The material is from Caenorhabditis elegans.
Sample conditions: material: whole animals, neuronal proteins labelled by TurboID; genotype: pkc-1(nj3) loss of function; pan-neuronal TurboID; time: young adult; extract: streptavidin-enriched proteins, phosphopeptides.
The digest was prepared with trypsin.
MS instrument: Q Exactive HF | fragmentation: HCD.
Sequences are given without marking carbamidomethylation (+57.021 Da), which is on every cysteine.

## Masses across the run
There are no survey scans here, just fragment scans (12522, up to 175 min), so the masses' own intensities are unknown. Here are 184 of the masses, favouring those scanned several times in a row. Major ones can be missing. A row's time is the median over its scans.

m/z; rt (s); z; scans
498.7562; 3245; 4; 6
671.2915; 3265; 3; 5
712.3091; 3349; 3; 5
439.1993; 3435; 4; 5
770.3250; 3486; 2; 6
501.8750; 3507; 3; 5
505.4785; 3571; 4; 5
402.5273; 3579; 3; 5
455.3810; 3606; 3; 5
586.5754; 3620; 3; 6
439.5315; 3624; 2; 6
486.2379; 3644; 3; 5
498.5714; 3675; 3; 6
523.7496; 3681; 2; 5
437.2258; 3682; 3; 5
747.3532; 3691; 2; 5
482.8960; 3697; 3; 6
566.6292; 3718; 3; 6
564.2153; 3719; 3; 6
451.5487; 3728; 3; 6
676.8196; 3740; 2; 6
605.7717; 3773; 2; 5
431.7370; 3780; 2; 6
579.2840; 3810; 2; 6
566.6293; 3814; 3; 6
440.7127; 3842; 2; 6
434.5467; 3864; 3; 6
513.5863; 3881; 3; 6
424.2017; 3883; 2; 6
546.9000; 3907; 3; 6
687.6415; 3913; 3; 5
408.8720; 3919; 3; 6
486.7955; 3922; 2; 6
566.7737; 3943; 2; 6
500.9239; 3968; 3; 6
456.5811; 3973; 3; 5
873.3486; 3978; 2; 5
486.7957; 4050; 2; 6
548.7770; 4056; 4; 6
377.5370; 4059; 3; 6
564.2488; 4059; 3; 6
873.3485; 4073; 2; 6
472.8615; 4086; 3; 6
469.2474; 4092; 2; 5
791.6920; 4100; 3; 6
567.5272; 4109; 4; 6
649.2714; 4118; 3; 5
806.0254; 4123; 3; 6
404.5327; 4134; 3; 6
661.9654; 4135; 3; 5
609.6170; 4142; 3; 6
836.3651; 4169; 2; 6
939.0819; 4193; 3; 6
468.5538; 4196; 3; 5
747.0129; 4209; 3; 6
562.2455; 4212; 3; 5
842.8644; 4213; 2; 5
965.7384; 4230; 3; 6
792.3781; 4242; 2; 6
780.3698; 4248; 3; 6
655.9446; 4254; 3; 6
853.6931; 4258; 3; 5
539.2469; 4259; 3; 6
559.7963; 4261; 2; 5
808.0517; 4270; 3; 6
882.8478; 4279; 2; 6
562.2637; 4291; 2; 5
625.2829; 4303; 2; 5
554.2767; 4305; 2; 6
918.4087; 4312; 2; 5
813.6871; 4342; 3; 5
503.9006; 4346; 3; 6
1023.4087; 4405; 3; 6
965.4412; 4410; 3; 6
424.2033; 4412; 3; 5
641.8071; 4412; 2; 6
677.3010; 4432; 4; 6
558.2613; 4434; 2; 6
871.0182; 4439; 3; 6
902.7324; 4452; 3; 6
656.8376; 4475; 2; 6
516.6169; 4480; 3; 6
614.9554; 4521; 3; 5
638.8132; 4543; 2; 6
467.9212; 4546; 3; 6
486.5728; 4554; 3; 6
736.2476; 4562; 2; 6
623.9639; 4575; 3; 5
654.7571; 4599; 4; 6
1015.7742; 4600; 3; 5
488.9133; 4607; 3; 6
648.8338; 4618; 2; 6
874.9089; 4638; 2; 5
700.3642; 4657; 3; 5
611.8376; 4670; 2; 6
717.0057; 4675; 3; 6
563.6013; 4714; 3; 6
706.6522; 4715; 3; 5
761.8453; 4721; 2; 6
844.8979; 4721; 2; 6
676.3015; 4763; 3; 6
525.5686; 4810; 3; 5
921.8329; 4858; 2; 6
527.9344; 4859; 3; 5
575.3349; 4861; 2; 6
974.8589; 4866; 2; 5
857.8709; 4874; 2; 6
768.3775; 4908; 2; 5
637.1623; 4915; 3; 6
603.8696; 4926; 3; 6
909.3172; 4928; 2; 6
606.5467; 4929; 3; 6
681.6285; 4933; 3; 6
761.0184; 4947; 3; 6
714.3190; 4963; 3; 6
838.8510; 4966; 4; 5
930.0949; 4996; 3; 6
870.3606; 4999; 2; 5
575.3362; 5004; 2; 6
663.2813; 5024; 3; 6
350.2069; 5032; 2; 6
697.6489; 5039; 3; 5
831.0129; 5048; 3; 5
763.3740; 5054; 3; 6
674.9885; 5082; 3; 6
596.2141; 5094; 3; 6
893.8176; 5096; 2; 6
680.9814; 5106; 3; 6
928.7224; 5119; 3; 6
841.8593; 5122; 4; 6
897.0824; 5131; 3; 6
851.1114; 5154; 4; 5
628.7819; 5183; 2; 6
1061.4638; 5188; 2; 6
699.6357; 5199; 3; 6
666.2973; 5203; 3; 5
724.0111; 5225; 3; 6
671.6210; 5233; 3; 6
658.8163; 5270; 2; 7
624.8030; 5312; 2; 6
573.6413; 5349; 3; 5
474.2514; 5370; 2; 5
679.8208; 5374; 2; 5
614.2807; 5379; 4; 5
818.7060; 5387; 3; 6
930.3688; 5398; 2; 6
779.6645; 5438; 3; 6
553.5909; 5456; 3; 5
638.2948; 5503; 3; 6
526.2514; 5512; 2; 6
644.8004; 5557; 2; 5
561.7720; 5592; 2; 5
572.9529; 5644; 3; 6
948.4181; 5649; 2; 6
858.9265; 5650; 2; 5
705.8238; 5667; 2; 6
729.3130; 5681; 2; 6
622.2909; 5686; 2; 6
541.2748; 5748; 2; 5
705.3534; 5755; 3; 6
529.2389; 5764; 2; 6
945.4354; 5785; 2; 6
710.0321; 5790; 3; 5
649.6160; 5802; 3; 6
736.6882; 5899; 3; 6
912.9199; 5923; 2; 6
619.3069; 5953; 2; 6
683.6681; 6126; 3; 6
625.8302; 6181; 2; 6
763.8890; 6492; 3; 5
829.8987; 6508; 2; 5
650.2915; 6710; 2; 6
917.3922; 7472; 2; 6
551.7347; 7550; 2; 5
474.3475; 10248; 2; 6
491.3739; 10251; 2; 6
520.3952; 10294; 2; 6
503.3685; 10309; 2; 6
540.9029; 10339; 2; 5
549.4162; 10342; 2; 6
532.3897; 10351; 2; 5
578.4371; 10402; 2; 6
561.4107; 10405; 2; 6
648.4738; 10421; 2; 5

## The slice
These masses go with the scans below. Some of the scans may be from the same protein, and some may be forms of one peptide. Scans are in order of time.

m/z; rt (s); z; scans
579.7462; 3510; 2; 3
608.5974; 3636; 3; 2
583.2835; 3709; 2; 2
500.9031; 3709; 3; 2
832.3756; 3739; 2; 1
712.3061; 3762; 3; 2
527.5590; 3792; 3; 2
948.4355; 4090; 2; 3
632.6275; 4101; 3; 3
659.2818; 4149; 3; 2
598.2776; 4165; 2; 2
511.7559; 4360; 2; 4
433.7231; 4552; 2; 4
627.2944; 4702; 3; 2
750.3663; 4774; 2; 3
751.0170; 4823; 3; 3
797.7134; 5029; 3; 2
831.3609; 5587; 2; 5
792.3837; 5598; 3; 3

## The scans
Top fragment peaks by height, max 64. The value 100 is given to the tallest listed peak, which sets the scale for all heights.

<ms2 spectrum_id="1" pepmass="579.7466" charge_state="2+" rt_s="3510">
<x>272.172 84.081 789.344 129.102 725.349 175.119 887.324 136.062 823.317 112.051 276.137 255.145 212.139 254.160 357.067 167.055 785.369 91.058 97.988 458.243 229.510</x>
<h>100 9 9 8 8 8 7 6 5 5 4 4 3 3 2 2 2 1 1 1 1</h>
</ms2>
Assignment: KM[Oxidation]S[Phospho]ITDDPR [moderate, 80%]; or KM[Oxidation]SIT[Phospho]DDPR [very weak, 20%]
Localization is not certain.
Source protein: Expressed conserved protein (CELE_M01H9.3, H2L0G8)
Peak labels (best match): y2 = 272.172 | imm K-NH3 = 84.081 | b7-H3PO4 = 789.344 | y1 = 175.119 | b7 = 887.324 | b2 = 276.137 | y2-NH3 = 255.145 | b2-CH4SO = 212.139 | y2-H2O = 254.160 | y7-H3PO4 = 785.369 | b4-H3PO4 = 458.243

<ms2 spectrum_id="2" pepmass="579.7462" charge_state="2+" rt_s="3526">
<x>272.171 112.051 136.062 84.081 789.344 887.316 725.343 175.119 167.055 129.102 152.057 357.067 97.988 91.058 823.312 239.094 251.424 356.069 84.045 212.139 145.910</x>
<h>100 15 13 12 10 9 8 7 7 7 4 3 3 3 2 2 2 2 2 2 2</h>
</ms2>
Assignment: KM[Oxidation]S[Phospho]ITDDPR [weak, 55%]; or KM[Oxidation]SIT[Phospho]DDPR [very weak, 35%]
Localization is not certain.
Source protein: Expressed conserved protein (CELE_M01H9.3, H2L0G8)
Peak labels (best match): y2 = 272.171 | imm K-NH3 = 84.081 | b7-H3PO4 = 789.344 | b7 = 887.316 | y1 = 175.119 | b2-CH4SO = 212.139

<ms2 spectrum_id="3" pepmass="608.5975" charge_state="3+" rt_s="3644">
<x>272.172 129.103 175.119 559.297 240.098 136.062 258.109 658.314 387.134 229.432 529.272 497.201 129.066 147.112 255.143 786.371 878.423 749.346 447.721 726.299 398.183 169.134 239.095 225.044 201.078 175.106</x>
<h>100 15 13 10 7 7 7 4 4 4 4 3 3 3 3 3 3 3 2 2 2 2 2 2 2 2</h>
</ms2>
Assignment: EQM[Oxidation]NRS[Phospho]PVQEAADPR [strong, 90%]
Source protein: Uncharacterized protein ZK688.5 (ZK688.5, P34675)
Peak labels: y2 = 272.172 | y1 = 175.119 | b2-H2O = 240.098 | b2 = 258.109 | y6 = 658.314 | b3-H2O = 387.134 | y5 = 529.272 | y2-NH3 = 255.143 | y7 = 786.371

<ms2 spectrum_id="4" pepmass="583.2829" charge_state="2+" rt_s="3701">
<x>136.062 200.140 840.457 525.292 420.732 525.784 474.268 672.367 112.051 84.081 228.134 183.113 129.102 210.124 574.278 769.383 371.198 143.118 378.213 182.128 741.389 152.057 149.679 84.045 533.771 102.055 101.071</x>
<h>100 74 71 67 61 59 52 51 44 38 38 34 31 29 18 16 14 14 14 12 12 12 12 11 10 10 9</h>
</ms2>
Assignment: QVVS[Phospho]PTPTTR [strong, 90%]
Source protein: Uncharacterized protein ZK688.5 (ZK688.5, P34675)
Peak labels: a2 = 200.140 | y8-H3PO4 = 840.457 | y8-H3PO4(2+) = 420.732 | y4 = 474.268 | y6 = 672.367 | b2 = 228.134 | b2-H2O = 210.124 | precursor-H2O(2+) = 574.278 | y7-H3PO4(2+) = 371.198 | y7-H3PO4 = 741.389 | imm Q-NH3 = 84.045 | a1 = 101.071

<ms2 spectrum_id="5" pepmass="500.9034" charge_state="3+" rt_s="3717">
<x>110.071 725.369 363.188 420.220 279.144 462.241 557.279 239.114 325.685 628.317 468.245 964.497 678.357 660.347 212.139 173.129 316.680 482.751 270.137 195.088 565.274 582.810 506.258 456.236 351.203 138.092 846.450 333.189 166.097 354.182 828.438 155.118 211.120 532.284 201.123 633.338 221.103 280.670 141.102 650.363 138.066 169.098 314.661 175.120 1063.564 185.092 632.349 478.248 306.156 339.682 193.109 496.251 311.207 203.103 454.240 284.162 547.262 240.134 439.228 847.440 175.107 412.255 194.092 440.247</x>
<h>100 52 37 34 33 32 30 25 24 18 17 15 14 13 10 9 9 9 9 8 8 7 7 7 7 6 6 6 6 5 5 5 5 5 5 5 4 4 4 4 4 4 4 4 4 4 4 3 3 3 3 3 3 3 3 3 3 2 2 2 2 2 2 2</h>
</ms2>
Assignment: HTTVGS[Phospho]IPAHSTGR [very strong, 99%]
Source protein: Major facilitator superfamily (MFS) profile domain-containing protein (mct-6, O17328)
Peak labels: imm H = 110.071 | y7 = 725.369 | y7(2+) = 363.188 | y4 = 420.220 | y5(2+) = 279.144 | y5 = 557.279 | b2 = 239.114 | y6 = 628.317 | precursor-H3PO4(3+) = 468.245 | y10-H3PO4 = 964.497 | b7-H3PO4 = 678.357 | internal TV-CO = 173.129 | y10-H3PO4(2+) = 482.751 | y5-H2O(2+) = 270.137 | b6-H3PO4 = 565.274 | y12-H3PO4(2+) = 582.810 | b9-H3PO4 = 846.450 | y3 = 333.189 | y7-H2O(2+) = 354.182 | a2 = 211.120 | y11-H3PO4(2+) = 532.284 | internal TV = 201.123 | y13-H3PO4(2+) = 633.338 | b2-H2O = 221.103 | internal PA-CO = 141.102 | internal PA = 169.098 | y6(2+) = 314.661 | y1 = 175.120 | y11-H3PO4 = 1063.564 | internal TT-H2O = 185.092 | internal PAH = 306.156 | b7-H3PO4(2+) = 339.682 | b5 = 496.251 | internal TT = 203.103 | y9-H3PO4(2+) = 454.240 | b4 = 439.228 | internal TT-CO = 175.107

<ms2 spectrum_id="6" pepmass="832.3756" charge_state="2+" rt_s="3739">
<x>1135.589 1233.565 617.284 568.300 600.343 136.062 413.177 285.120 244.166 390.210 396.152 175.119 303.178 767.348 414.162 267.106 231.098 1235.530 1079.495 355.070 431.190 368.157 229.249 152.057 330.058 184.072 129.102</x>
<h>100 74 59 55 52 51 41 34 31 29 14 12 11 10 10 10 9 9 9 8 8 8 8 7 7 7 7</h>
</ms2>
Assignment: GSGTQPGPSQS[Phospho]PISQR [strong, 90%]
Source protein: Protein unc-50 (unc-50, Q10045)
Peak labels: y11-H3PO4 = 1135.589 | y11 = 1233.565 | y11(2+) = 617.284 | y11-H3PO4(2+) = 568.300 | y5 = 600.343 | b5-H2O = 413.177 | b4-H2O = 285.120 | y3 = 390.210 | y1 = 175.119 | y2 = 303.178 | y6 = 767.348 | b5-NH3 = 414.162 | y9 = 1079.495 | b5 = 431.190 | b3-H2O = 184.072

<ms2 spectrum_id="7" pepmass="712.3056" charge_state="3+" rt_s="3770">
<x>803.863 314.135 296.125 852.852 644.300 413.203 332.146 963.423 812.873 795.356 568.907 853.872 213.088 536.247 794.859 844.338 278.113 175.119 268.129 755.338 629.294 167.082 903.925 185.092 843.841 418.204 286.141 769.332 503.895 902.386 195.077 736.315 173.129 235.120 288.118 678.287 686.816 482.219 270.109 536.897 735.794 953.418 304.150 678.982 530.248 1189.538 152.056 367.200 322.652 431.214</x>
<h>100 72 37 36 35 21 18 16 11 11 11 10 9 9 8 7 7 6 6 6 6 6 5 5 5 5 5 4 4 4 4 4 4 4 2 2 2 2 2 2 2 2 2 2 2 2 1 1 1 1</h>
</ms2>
Assignment: [Acetyl]-STTVPHDRTETGS[Phospho]PENER [moderate, 80%]; or [Acetyl]-STTVPHDRTET[Phospho]GSPENER [very weak, 10%]
Localization is not certain.
Source protein: NadR/Ttd14 AAA domain-containing protein (unc-132, Q95ZK4)
Peak labels (best match): y14-H3PO4(2+) = 803.863 | b3-H2O = 314.135 | y14(2+) = 852.852 | y5 = 644.300 | b4-H2O = 413.203 | b3 = 332.146 | b2-H2O = 213.088 | y14-NH3(2+) = 844.338 | y1 = 175.119 | y13-H3PO4(2+) = 755.338 | y11-H3PO4(2+) = 629.294 | y16-H3PO4(2+) = 903.925 | y14-H2O(2+) = 843.841 | y3 = 418.204 | y15(2+) = 902.386 | internal PH = 235.120 | internal ETG = 288.118 | y11(2+) = 678.287 | internal ETG-H2O = 270.109 | y12(2+) = 735.794 | a3 = 304.150 | y5(2+) = 322.652 | b4 = 431.214

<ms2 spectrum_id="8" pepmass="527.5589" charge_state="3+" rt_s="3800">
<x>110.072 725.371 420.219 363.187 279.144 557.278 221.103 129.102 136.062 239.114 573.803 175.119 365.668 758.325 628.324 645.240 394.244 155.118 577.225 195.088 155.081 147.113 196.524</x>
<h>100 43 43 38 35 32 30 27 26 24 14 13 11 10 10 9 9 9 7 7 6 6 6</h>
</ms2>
Relative to scan 5, the neutral mass is about 79.97 Da heavier. Shared peaks include scan 5's b2, y1, y4, y5, y5(2+), y6, y7 and y7(2+).
Assignment: HTT[Phospho]VGS[Phospho]IPAHSTGR [moderate, 80%]; or HT[Phospho]TVGS[Phospho]IPAHSTGR [very weak, 10%]; or HT[Phospho]T[Phospho]VGSIPAHSTGR [very weak, 10%]
Localization is not certain.
Source protein: Major facilitator superfamily (MFS) profile domain-containing protein (mct-6, O17328)
Peak labels (best match): imm H = 110.072 | y7 = 725.371 | y4 = 420.219 | y7(2+) = 363.187 | y5(2+) = 279.144 | y5 = 557.278 | b2-H2O = 221.103 | b2 = 239.114 | y1 = 175.119 | b7-H3PO4 = 758.325 | y6 = 628.324 | b6-H3PO4 = 645.240

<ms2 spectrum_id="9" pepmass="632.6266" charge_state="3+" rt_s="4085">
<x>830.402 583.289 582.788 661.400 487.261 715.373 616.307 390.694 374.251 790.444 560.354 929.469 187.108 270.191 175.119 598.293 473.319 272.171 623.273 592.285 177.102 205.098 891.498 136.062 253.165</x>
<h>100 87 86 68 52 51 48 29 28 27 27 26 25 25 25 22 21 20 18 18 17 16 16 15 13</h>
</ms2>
Assignment: IRPASS[Phospho]M[Oxidation]GAVDVESQPR [weak, 50%]; or IRPAS[Phospho]SM[Oxidation]GAVDVESQPR [weak, 45%]
Localization is not certain.
Source protein: Major facilitator superfamily (MFS) profile domain-containing protein (mct-6, O17328)
Peak labels (best match): y7 = 830.402 | y4 = 487.261 | y6 = 715.373 | y5 = 616.307 | y8 = 929.469 | b2 = 270.191 | y1 = 175.119 | y5-H2O = 598.293 | y2 = 272.171 | b2-NH3 = 253.165

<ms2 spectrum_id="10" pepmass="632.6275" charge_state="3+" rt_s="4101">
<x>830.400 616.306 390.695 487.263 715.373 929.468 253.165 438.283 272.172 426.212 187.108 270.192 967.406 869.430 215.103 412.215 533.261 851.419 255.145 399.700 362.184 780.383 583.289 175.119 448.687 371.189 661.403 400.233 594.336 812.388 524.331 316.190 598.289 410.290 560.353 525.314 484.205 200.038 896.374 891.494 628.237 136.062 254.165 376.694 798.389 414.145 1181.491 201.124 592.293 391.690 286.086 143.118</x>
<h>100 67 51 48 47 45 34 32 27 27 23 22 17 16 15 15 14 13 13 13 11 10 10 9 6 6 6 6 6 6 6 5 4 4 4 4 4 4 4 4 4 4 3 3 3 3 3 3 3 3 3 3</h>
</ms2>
Assignment: IRPASS[Phospho]M[Oxidation]GAVDVESQPR [strong, 95%]
Source protein: Major facilitator superfamily (MFS) profile domain-containing protein (mct-6, O17328)
Peak labels: y7 = 830.400 | y5 = 616.306 | y4 = 487.263 | y6 = 715.373 | y8 = 929.468 | b2-NH3 = 253.165 | b4 = 438.283 | y2 = 272.172 | internal VD-CO = 187.108 | b2 = 270.192 | b9 = 967.406 | b9-H3PO4 = 869.430 | internal VD = 215.103 | y2-NH3 = 255.145 | b8-H3PO4(2+) = 399.700 | y1 = 175.119 | b8(2+) = 448.687 | b7-H3PO4(2+) = 371.189 | y3 = 400.233 | b6-H3PO4 = 594.336 | y7-H2O = 812.388 | y5-H2O = 598.289 | a4 = 410.290 | b5 = 525.314 | b9(2+) = 484.205 | b8 = 896.374 | b8-H3PO4 = 798.389

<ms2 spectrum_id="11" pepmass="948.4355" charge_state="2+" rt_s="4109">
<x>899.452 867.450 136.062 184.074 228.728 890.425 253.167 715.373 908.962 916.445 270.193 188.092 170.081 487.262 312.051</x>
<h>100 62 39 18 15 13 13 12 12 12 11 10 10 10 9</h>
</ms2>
Assignment: IRPASS[Phospho]M[Oxidation]GAVDVESQPR [very weak, 30%]; or IRPAS[Phospho]SM[Oxidation]GAVDVESQPR [very weak, 30%]; or none of these [weak, 40%]
Localization is not certain.
Source protein: Major facilitator superfamily (MFS) profile domain-containing protein (mct-6, O17328), if the peptide is right
Peak labels (best match): precursor-H3PO4(2+) = 899.452 | b2-NH3 = 253.167 | y6 = 715.373 | precursor-CH4SO(2+) = 916.445 | b2 = 270.193 | y4 = 487.262

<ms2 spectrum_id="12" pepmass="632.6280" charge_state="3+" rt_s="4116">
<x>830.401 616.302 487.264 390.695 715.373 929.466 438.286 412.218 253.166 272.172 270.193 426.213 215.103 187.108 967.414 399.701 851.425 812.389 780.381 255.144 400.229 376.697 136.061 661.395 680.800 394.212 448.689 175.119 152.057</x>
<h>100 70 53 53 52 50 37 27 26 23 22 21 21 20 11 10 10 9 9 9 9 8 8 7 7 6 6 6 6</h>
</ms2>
Same precursor as scan 10 and at about the same time. The peaks in common include scan 10's y1, y2, y3, y4, y5, y6, y7 and y8.
Assignment: IRPASS[Phospho]M[Oxidation]GAVDVESQPR [weak, 55%]; or IRPAS[Phospho]SM[Oxidation]GAVDVESQPR [weak, 45%]
Localization is not certain.
Source protein: Major facilitator superfamily (MFS) profile domain-containing protein (mct-6, O17328)
Peak labels (best match): y7 = 830.401 | y5 = 616.302 | y4 = 487.264 | y6 = 715.373 | y8 = 929.466 | b4 = 438.286 | b2-NH3 = 253.166 | y2 = 272.172 | b2 = 270.193 | internal VD = 215.103 | internal VD-CO = 187.108 | b9 = 967.414 | b8-H3PO4(2+) = 399.701 | y7-H2O = 812.389 | y2-NH3 = 255.144 | y3 = 400.229 | b8(2+) = 448.689 | y1 = 175.119

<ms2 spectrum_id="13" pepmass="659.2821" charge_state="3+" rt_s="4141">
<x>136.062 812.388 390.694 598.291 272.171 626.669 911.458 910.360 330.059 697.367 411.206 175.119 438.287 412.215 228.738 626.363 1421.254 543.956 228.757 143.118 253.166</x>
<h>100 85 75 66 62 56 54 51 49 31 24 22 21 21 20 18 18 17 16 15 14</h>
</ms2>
Assignment: IRPAS[Phospho]SM[Oxidation]GAVDVES[Phospho]QPR [weak, 45%]; or IRPASS[Phospho]M[Oxidation]GAVDVES[Phospho]QPR [weak, 45%]
Localization is not certain.
Source protein: Major facilitator superfamily (MFS) profile domain-containing protein (mct-6, O17328)
Peak labels (best match): y7-H3PO4 = 812.388 | y5-H3PO4 = 598.291 | y2 = 272.171 | y8-H3PO4 = 911.458 | y7 = 910.360 | y6-H3PO4 = 697.367 | y1 = 175.119 | b4 = 438.287 | b2-NH3 = 253.166

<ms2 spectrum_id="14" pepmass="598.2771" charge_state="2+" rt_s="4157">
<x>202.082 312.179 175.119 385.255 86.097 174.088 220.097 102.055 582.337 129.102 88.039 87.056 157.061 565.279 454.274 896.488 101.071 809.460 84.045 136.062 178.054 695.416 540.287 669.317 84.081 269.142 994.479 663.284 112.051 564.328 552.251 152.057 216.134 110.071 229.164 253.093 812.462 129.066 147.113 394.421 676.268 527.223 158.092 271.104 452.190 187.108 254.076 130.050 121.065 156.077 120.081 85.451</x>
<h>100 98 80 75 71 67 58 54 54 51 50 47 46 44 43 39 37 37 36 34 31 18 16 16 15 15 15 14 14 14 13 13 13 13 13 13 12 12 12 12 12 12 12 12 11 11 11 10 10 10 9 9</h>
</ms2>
Assignment: NSSNLQS[Phospho]PLR [very strong, 99%]
Source protein: Adiponectin receptor protein (paqr-2, Q9N536)
Peak labels: b2 = 202.082 | y1 = 175.119 | y3 = 385.255 | imm L/I = 86.097 | a2 = 174.088 | y5-H3PO4 = 582.337 | a1 = 87.056 | y4-H3PO4 = 454.274 | y8-H3PO4 = 896.488 | imm Q = 101.071 | y7-H3PO4 = 809.460 | imm Q-NH3 = 84.045 | y6-H3PO4 = 695.416 | y8 = 994.479 | y5-NH3 = 663.284 | y4 = 552.251 | y1-NH3 = 158.092 | b3-H2O = 271.104

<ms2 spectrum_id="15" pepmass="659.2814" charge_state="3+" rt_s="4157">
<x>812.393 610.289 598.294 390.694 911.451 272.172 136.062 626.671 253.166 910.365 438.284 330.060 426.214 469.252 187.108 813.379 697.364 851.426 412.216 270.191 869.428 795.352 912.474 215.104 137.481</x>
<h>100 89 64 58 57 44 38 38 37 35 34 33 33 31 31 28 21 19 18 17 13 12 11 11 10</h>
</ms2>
Against scan 10, this peptide measures about 79.96 Da heavier. The peaks in common include that scan's b2, b4 and y2. Moved by the same mass: that scan's y6 to 795.352, y7 to 910.365.
Assignment: IRPAS[Phospho]SM[Oxidation]GAVDVES[Phospho]QPR [weak, 50%]; or IRPASS[Phospho]M[Oxidation]GAVDVES[Phospho]QPR [weak, 50%]
Localization is not certain.
Source protein: Major facilitator superfamily (MFS) profile domain-containing protein (mct-6, O17328)
Peak labels (best match): y7-H3PO4 = 812.393 | y5-H3PO4 = 598.294 | y8-H3PO4 = 911.451 | y2 = 272.172 | b2-NH3 = 253.166 | y7 = 910.365 | b4 = 438.284 | y4-H3PO4 = 469.252 | internal VD-CO = 187.108 | y6-H3PO4 = 697.364 | b2 = 270.191 | b9-H3PO4 = 869.428 | y6 = 795.352 | internal VD = 215.104

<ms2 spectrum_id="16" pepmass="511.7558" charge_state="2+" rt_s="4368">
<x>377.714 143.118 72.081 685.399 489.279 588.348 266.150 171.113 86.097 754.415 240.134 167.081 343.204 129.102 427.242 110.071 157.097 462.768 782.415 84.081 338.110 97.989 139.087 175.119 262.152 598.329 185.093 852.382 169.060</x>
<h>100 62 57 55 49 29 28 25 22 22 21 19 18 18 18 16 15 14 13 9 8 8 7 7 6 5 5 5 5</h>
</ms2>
Assignment: AVS[Phospho]PVNLSR [very strong, 99%]
Source protein: Wiskott-Aldrich syndrome protein family member (wve-1, Q9XVK6)
Peak labels: y7-H3PO4(2+) = 377.714 | a2 = 143.118 | imm V = 72.081 | y6 = 685.399 | y4 = 489.279 | y5 = 588.348 | b2 = 171.113 | imm L/I = 86.097 | y7-H3PO4 = 754.415 | b3-H3PO4 = 240.134 | y6(2+) = 343.204 | precursor-H3PO4(2+) = 462.768 | b3 = 338.110 | y1 = 175.119 | y2 = 262.152

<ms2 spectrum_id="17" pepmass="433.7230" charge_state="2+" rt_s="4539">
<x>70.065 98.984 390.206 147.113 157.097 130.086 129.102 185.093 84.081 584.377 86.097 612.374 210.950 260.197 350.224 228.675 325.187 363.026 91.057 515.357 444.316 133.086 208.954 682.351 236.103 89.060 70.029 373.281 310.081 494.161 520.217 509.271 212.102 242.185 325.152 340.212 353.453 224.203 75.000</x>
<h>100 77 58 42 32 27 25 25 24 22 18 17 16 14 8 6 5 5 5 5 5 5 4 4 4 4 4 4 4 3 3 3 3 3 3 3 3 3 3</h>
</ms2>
Assignment: SPS[Phospho]AALLK [very strong, 99%]
Source protein: Paramyosin (unc-15, P10567)
Peak labels: imm P = 70.065 | y7(2+) = 390.206 | y1 = 147.113 | a2 = 157.097 | y1-NH3 = 130.086 | y1-H2O = 129.102 | b2 = 185.093 | imm K-NH3 = 84.081 | y6-H3PO4 = 584.377 | imm L/I = 86.097 | y2 = 260.197 | y5 = 515.357 | y4 = 444.316 | y6 = 682.351 | y3 = 373.281 | internal S[Phospho]AA = 310.081 | b5 = 494.161 | internal PS[Phospho]AAL = 520.217 | b6-H3PO4 = 509.271 | y2-H2O = 242.185 | b4-H3PO4 = 325.152

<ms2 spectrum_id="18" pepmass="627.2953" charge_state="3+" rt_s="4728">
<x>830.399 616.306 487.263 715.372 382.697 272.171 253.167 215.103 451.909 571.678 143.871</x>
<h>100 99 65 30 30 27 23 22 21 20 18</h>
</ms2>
Assignment: IRPASS[Phospho]MGAVDVESQPR [weak, 45%]; or IRPAS[Phospho]SMGAVDVESQPR [weak, 40%]
Localization is not certain.
Source protein: Major facilitator superfamily (MFS) profile domain-containing protein (mct-6, O17328)
Peak labels (best match): y7 = 830.399 | y5 = 616.306 | y4 = 487.263 | y6 = 715.372 | y2 = 272.171 | b2-NH3 = 253.167 | internal VD = 215.103

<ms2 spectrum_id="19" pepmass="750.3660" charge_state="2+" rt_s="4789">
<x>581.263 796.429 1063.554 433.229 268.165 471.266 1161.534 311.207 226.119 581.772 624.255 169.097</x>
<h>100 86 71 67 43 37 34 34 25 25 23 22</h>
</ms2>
Assignment: LGPAPTS[Phospho]PIDAQPR [strong, 85%]; or LGPAPT[Phospho]SPIDAQPR [very weak, 5%]
Localization is not certain.
Source protein: a variant or close relative of Expressed conserved protein (CELE_M01H9.3, H2L0G8)
Peak labels (best match): y10(2+) = 581.263 | y7 = 796.429 | y10-H3PO4 = 1063.554 | y8-H3PO4(2+) = 433.229 | b3 = 268.165 | y4 = 471.266 | y10 = 1161.534 | internal QP = 226.119 | internal PA = 169.097

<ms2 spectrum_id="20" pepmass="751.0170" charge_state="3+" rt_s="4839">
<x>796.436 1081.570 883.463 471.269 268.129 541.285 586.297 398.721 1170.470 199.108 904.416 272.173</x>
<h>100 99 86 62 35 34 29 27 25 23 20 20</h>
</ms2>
Assignment: KFSTNEGAS[Phospho]PAPTSPIDAQPR [weak, 60%]; or KFS[Phospho]TNEGASPAPTSPIDAQPR [very weak, 15%]; or KFST[Phospho]NEGASPAPTSPIDAQPR [very weak, 10%]
Localization is not certain.
Source protein: Expressed conserved protein (CELE_M01H9.3, H2L0G8)
Peak labels (best match): y7 = 796.436 | y10 = 1081.570 | y8 = 883.463 | y4 = 471.269 | y10(2+) = 541.285 | y5 = 586.297 | y7(2+) = 398.721 | internal PT = 199.108 | b9-H3PO4 = 904.416 | y2 = 272.173

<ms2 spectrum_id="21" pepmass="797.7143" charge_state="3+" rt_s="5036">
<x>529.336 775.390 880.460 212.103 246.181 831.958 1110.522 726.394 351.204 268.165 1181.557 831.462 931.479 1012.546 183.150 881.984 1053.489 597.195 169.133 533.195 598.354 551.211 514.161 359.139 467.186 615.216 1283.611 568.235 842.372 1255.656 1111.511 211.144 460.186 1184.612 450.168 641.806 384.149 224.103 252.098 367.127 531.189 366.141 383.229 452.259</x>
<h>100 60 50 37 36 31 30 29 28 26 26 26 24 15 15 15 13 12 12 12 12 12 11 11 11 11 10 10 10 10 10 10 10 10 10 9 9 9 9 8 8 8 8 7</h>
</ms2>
Assignment: DGPNM[Oxidation]TPLPVATAGGGDKS[Phospho]PSVVK [very strong, 98%]
Source protein: Serine/threonine-protein phosphatase 2A regulatory subunit pptr-1 (pptr-1, O18178)
Peak labels: y5 = 529.336 | y16(2+) = 775.390 | y18(2+) = 880.460 | internal PN = 212.103 | y2 = 246.181 | y18-H3PO4(2+) isotope = 831.958 | y11 = 1110.522 | y16-H3PO4(2+) = 726.394 | internal PVA = 268.165 | y12 = 1181.557 | y18-H3PO4(2+) = 831.462 | y11-H3PO4 = 1012.546 | internal PL-CO = 183.150 | y19-H3PO4(2+) = 881.984 | y10 = 1053.489 | y6-H3PO4 = 598.354 | b5-NH3 = 514.161 | internal PNM[Oxidation] = 359.139 | b5-CH4SO = 467.186 | b6-NH3 = 615.216 | b6-CH4SO = 568.235 | b8 = 842.372 | y14-H3PO4 = 1255.656 | internal PL = 211.144 | internal PNM[Oxidation]T = 460.186 | y13-H3PO4 = 1184.612 | y13(2+) = 641.806 | b4 = 384.149 | b3-H2O = 252.098 | b4-NH3 = 367.127 | b5 = 531.189 | b4-H2O = 366.141 | internal PSVV = 383.229

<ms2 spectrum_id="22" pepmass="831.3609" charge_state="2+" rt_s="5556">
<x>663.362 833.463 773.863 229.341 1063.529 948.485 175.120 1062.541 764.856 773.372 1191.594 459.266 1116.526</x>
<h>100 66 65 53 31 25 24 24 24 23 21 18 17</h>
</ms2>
Assignment: S[Phospho]TTTENDGIGFANVR [very weak, 35%]; or ST[Phospho]TTENDGIGFANVR [very weak, 30%]; or STTT[Phospho]ENDGIGFANVR [very weak, 15%]; or STT[Phospho]TENDGIGFANVR [very weak, 15%]
Localization is not certain.
Source protein: SH3 domain-containing GRB2-like protein (dnbp-1, G5ECK4)
Peak labels (best match): y6 = 663.362 | y8 = 833.463 | y9 = 948.485 | y1 = 175.120 | y10 = 1062.541 | y11 = 1191.594 | y4 = 459.266

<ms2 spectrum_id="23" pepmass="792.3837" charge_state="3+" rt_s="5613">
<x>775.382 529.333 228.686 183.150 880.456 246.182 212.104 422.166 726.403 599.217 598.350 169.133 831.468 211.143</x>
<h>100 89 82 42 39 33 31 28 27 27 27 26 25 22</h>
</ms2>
Against scan 21, this peptide measures about 15.99 Da lighter. Shared peaks include that scan's y2, y5, y16(2+) and y18(2+).
Assignment: DGPNMTPLPVATAGGGDKS[Phospho]PSVVK [weak, 55%]; or none of these [weak, 45%]
Source protein: Serine/threonine-protein phosphatase 2A regulatory subunit pptr-1 (pptr-1, O18178), if the peptide is right
Peak labels: y16(2+) = 775.382 | y5 = 529.333 | internal PL-CO = 183.150 | y18(2+) = 880.456 | y2 = 246.182 | internal PN = 212.104 | y16-H3PO4(2+) = 726.403 | b6-NH3 = 599.217 | y6-H3PO4 = 598.350 | y18-H3PO4(2+) = 831.468 | internal PL = 211.143

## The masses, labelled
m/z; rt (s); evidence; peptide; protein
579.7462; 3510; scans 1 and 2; KM[Oxidation]S[Phospho]ITDDPR (site uncertain); Expressed conserved protein (H2L0G8)
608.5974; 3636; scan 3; EQM[Oxidation]NRS[Phospho]PVQEAADPR; ZK688.5
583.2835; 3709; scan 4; QVVS[Phospho]PTPTTR; ZK688.5
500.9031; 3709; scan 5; HTTVGS[Phospho]IPAHSTGR; mct-6
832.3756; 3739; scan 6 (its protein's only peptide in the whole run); GSGTQPGPSQS[Phospho]PISQR; unc-50 (rests on one peptide)
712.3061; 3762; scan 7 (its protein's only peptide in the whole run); [Acetyl]-STTVPHDRTETGS[Phospho]PENER (site uncertain); unc-132 (rests on one peptide)
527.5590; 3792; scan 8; HTT[Phospho]VGS[Phospho]IPAHSTGR (site uncertain); mct-6
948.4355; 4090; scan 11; IRPASS[Phospho]M[Oxidation]GAVDVESQPR (only a guess); mct-6, if the peptide is right
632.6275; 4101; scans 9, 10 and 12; IRPASS[Phospho]M[Oxidation]GAVDVESQPR; mct-6
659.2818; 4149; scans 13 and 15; IRPAS[Phospho]SM[Oxidation]GAVDVES[Phospho]QPR (site uncertain); mct-6
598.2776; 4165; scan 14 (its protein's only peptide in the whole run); NSSNLQS[Phospho]PLR; paqr-2 (rests on one peptide)
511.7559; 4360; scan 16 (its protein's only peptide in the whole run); AVS[Phospho]PVNLSR; wve-1 (rests on one peptide)
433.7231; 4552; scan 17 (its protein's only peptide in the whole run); SPS[Phospho]AALLK; unc-15 (rests on one peptide)
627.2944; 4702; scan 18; IRPASS[Phospho]MGAVDVESQPR (site uncertain); mct-6
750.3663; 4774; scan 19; LGPAPTS[Phospho]PIDAQPR (site uncertain); a variant or close relative of Expressed conserved protein (H2L0G8)
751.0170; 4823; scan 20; KFSTNEGAS[Phospho]PAPTSPIDAQPR (site uncertain); Expressed conserved protein (H2L0G8)
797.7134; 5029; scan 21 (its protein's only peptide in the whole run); DGPNM[Oxidation]TPLPVATAGGGDKS[Phospho]PSVVK; pptr-1 (rests on one peptide)
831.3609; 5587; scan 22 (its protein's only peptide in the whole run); S[Phospho]TTTENDGIGFANVR (site uncertain); dnbp-1 (rests on one peptide)
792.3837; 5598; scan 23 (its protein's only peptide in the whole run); DGPNMTPLPVATAGGGDKS[Phospho]PSVVK (uncertain); pptr-1, if the peptide is right (rests on one peptide)

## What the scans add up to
- Scans 1, 2, 19 and 20: 3 peptides of Expressed conserved protein (CELE_M01H9.3, H2L0G8) or of its close relatives.
- Scans 3 and 4: 2 peptides of Uncharacterized protein ZK688.5 (ZK688.5, P34675). These scans cover residues 950-959 and 1246-1260 of its 1620 residues.
- Scans 5, 8, 9, 10, 12, 13, 15 and 18: 2 peptides of Major facilitator superfamily (MFS) profile domain-containing protein (mct-6, O17328). These scans cover residues 262-278 and 326-339 of its 594 residues. Scan 11 may belong here too.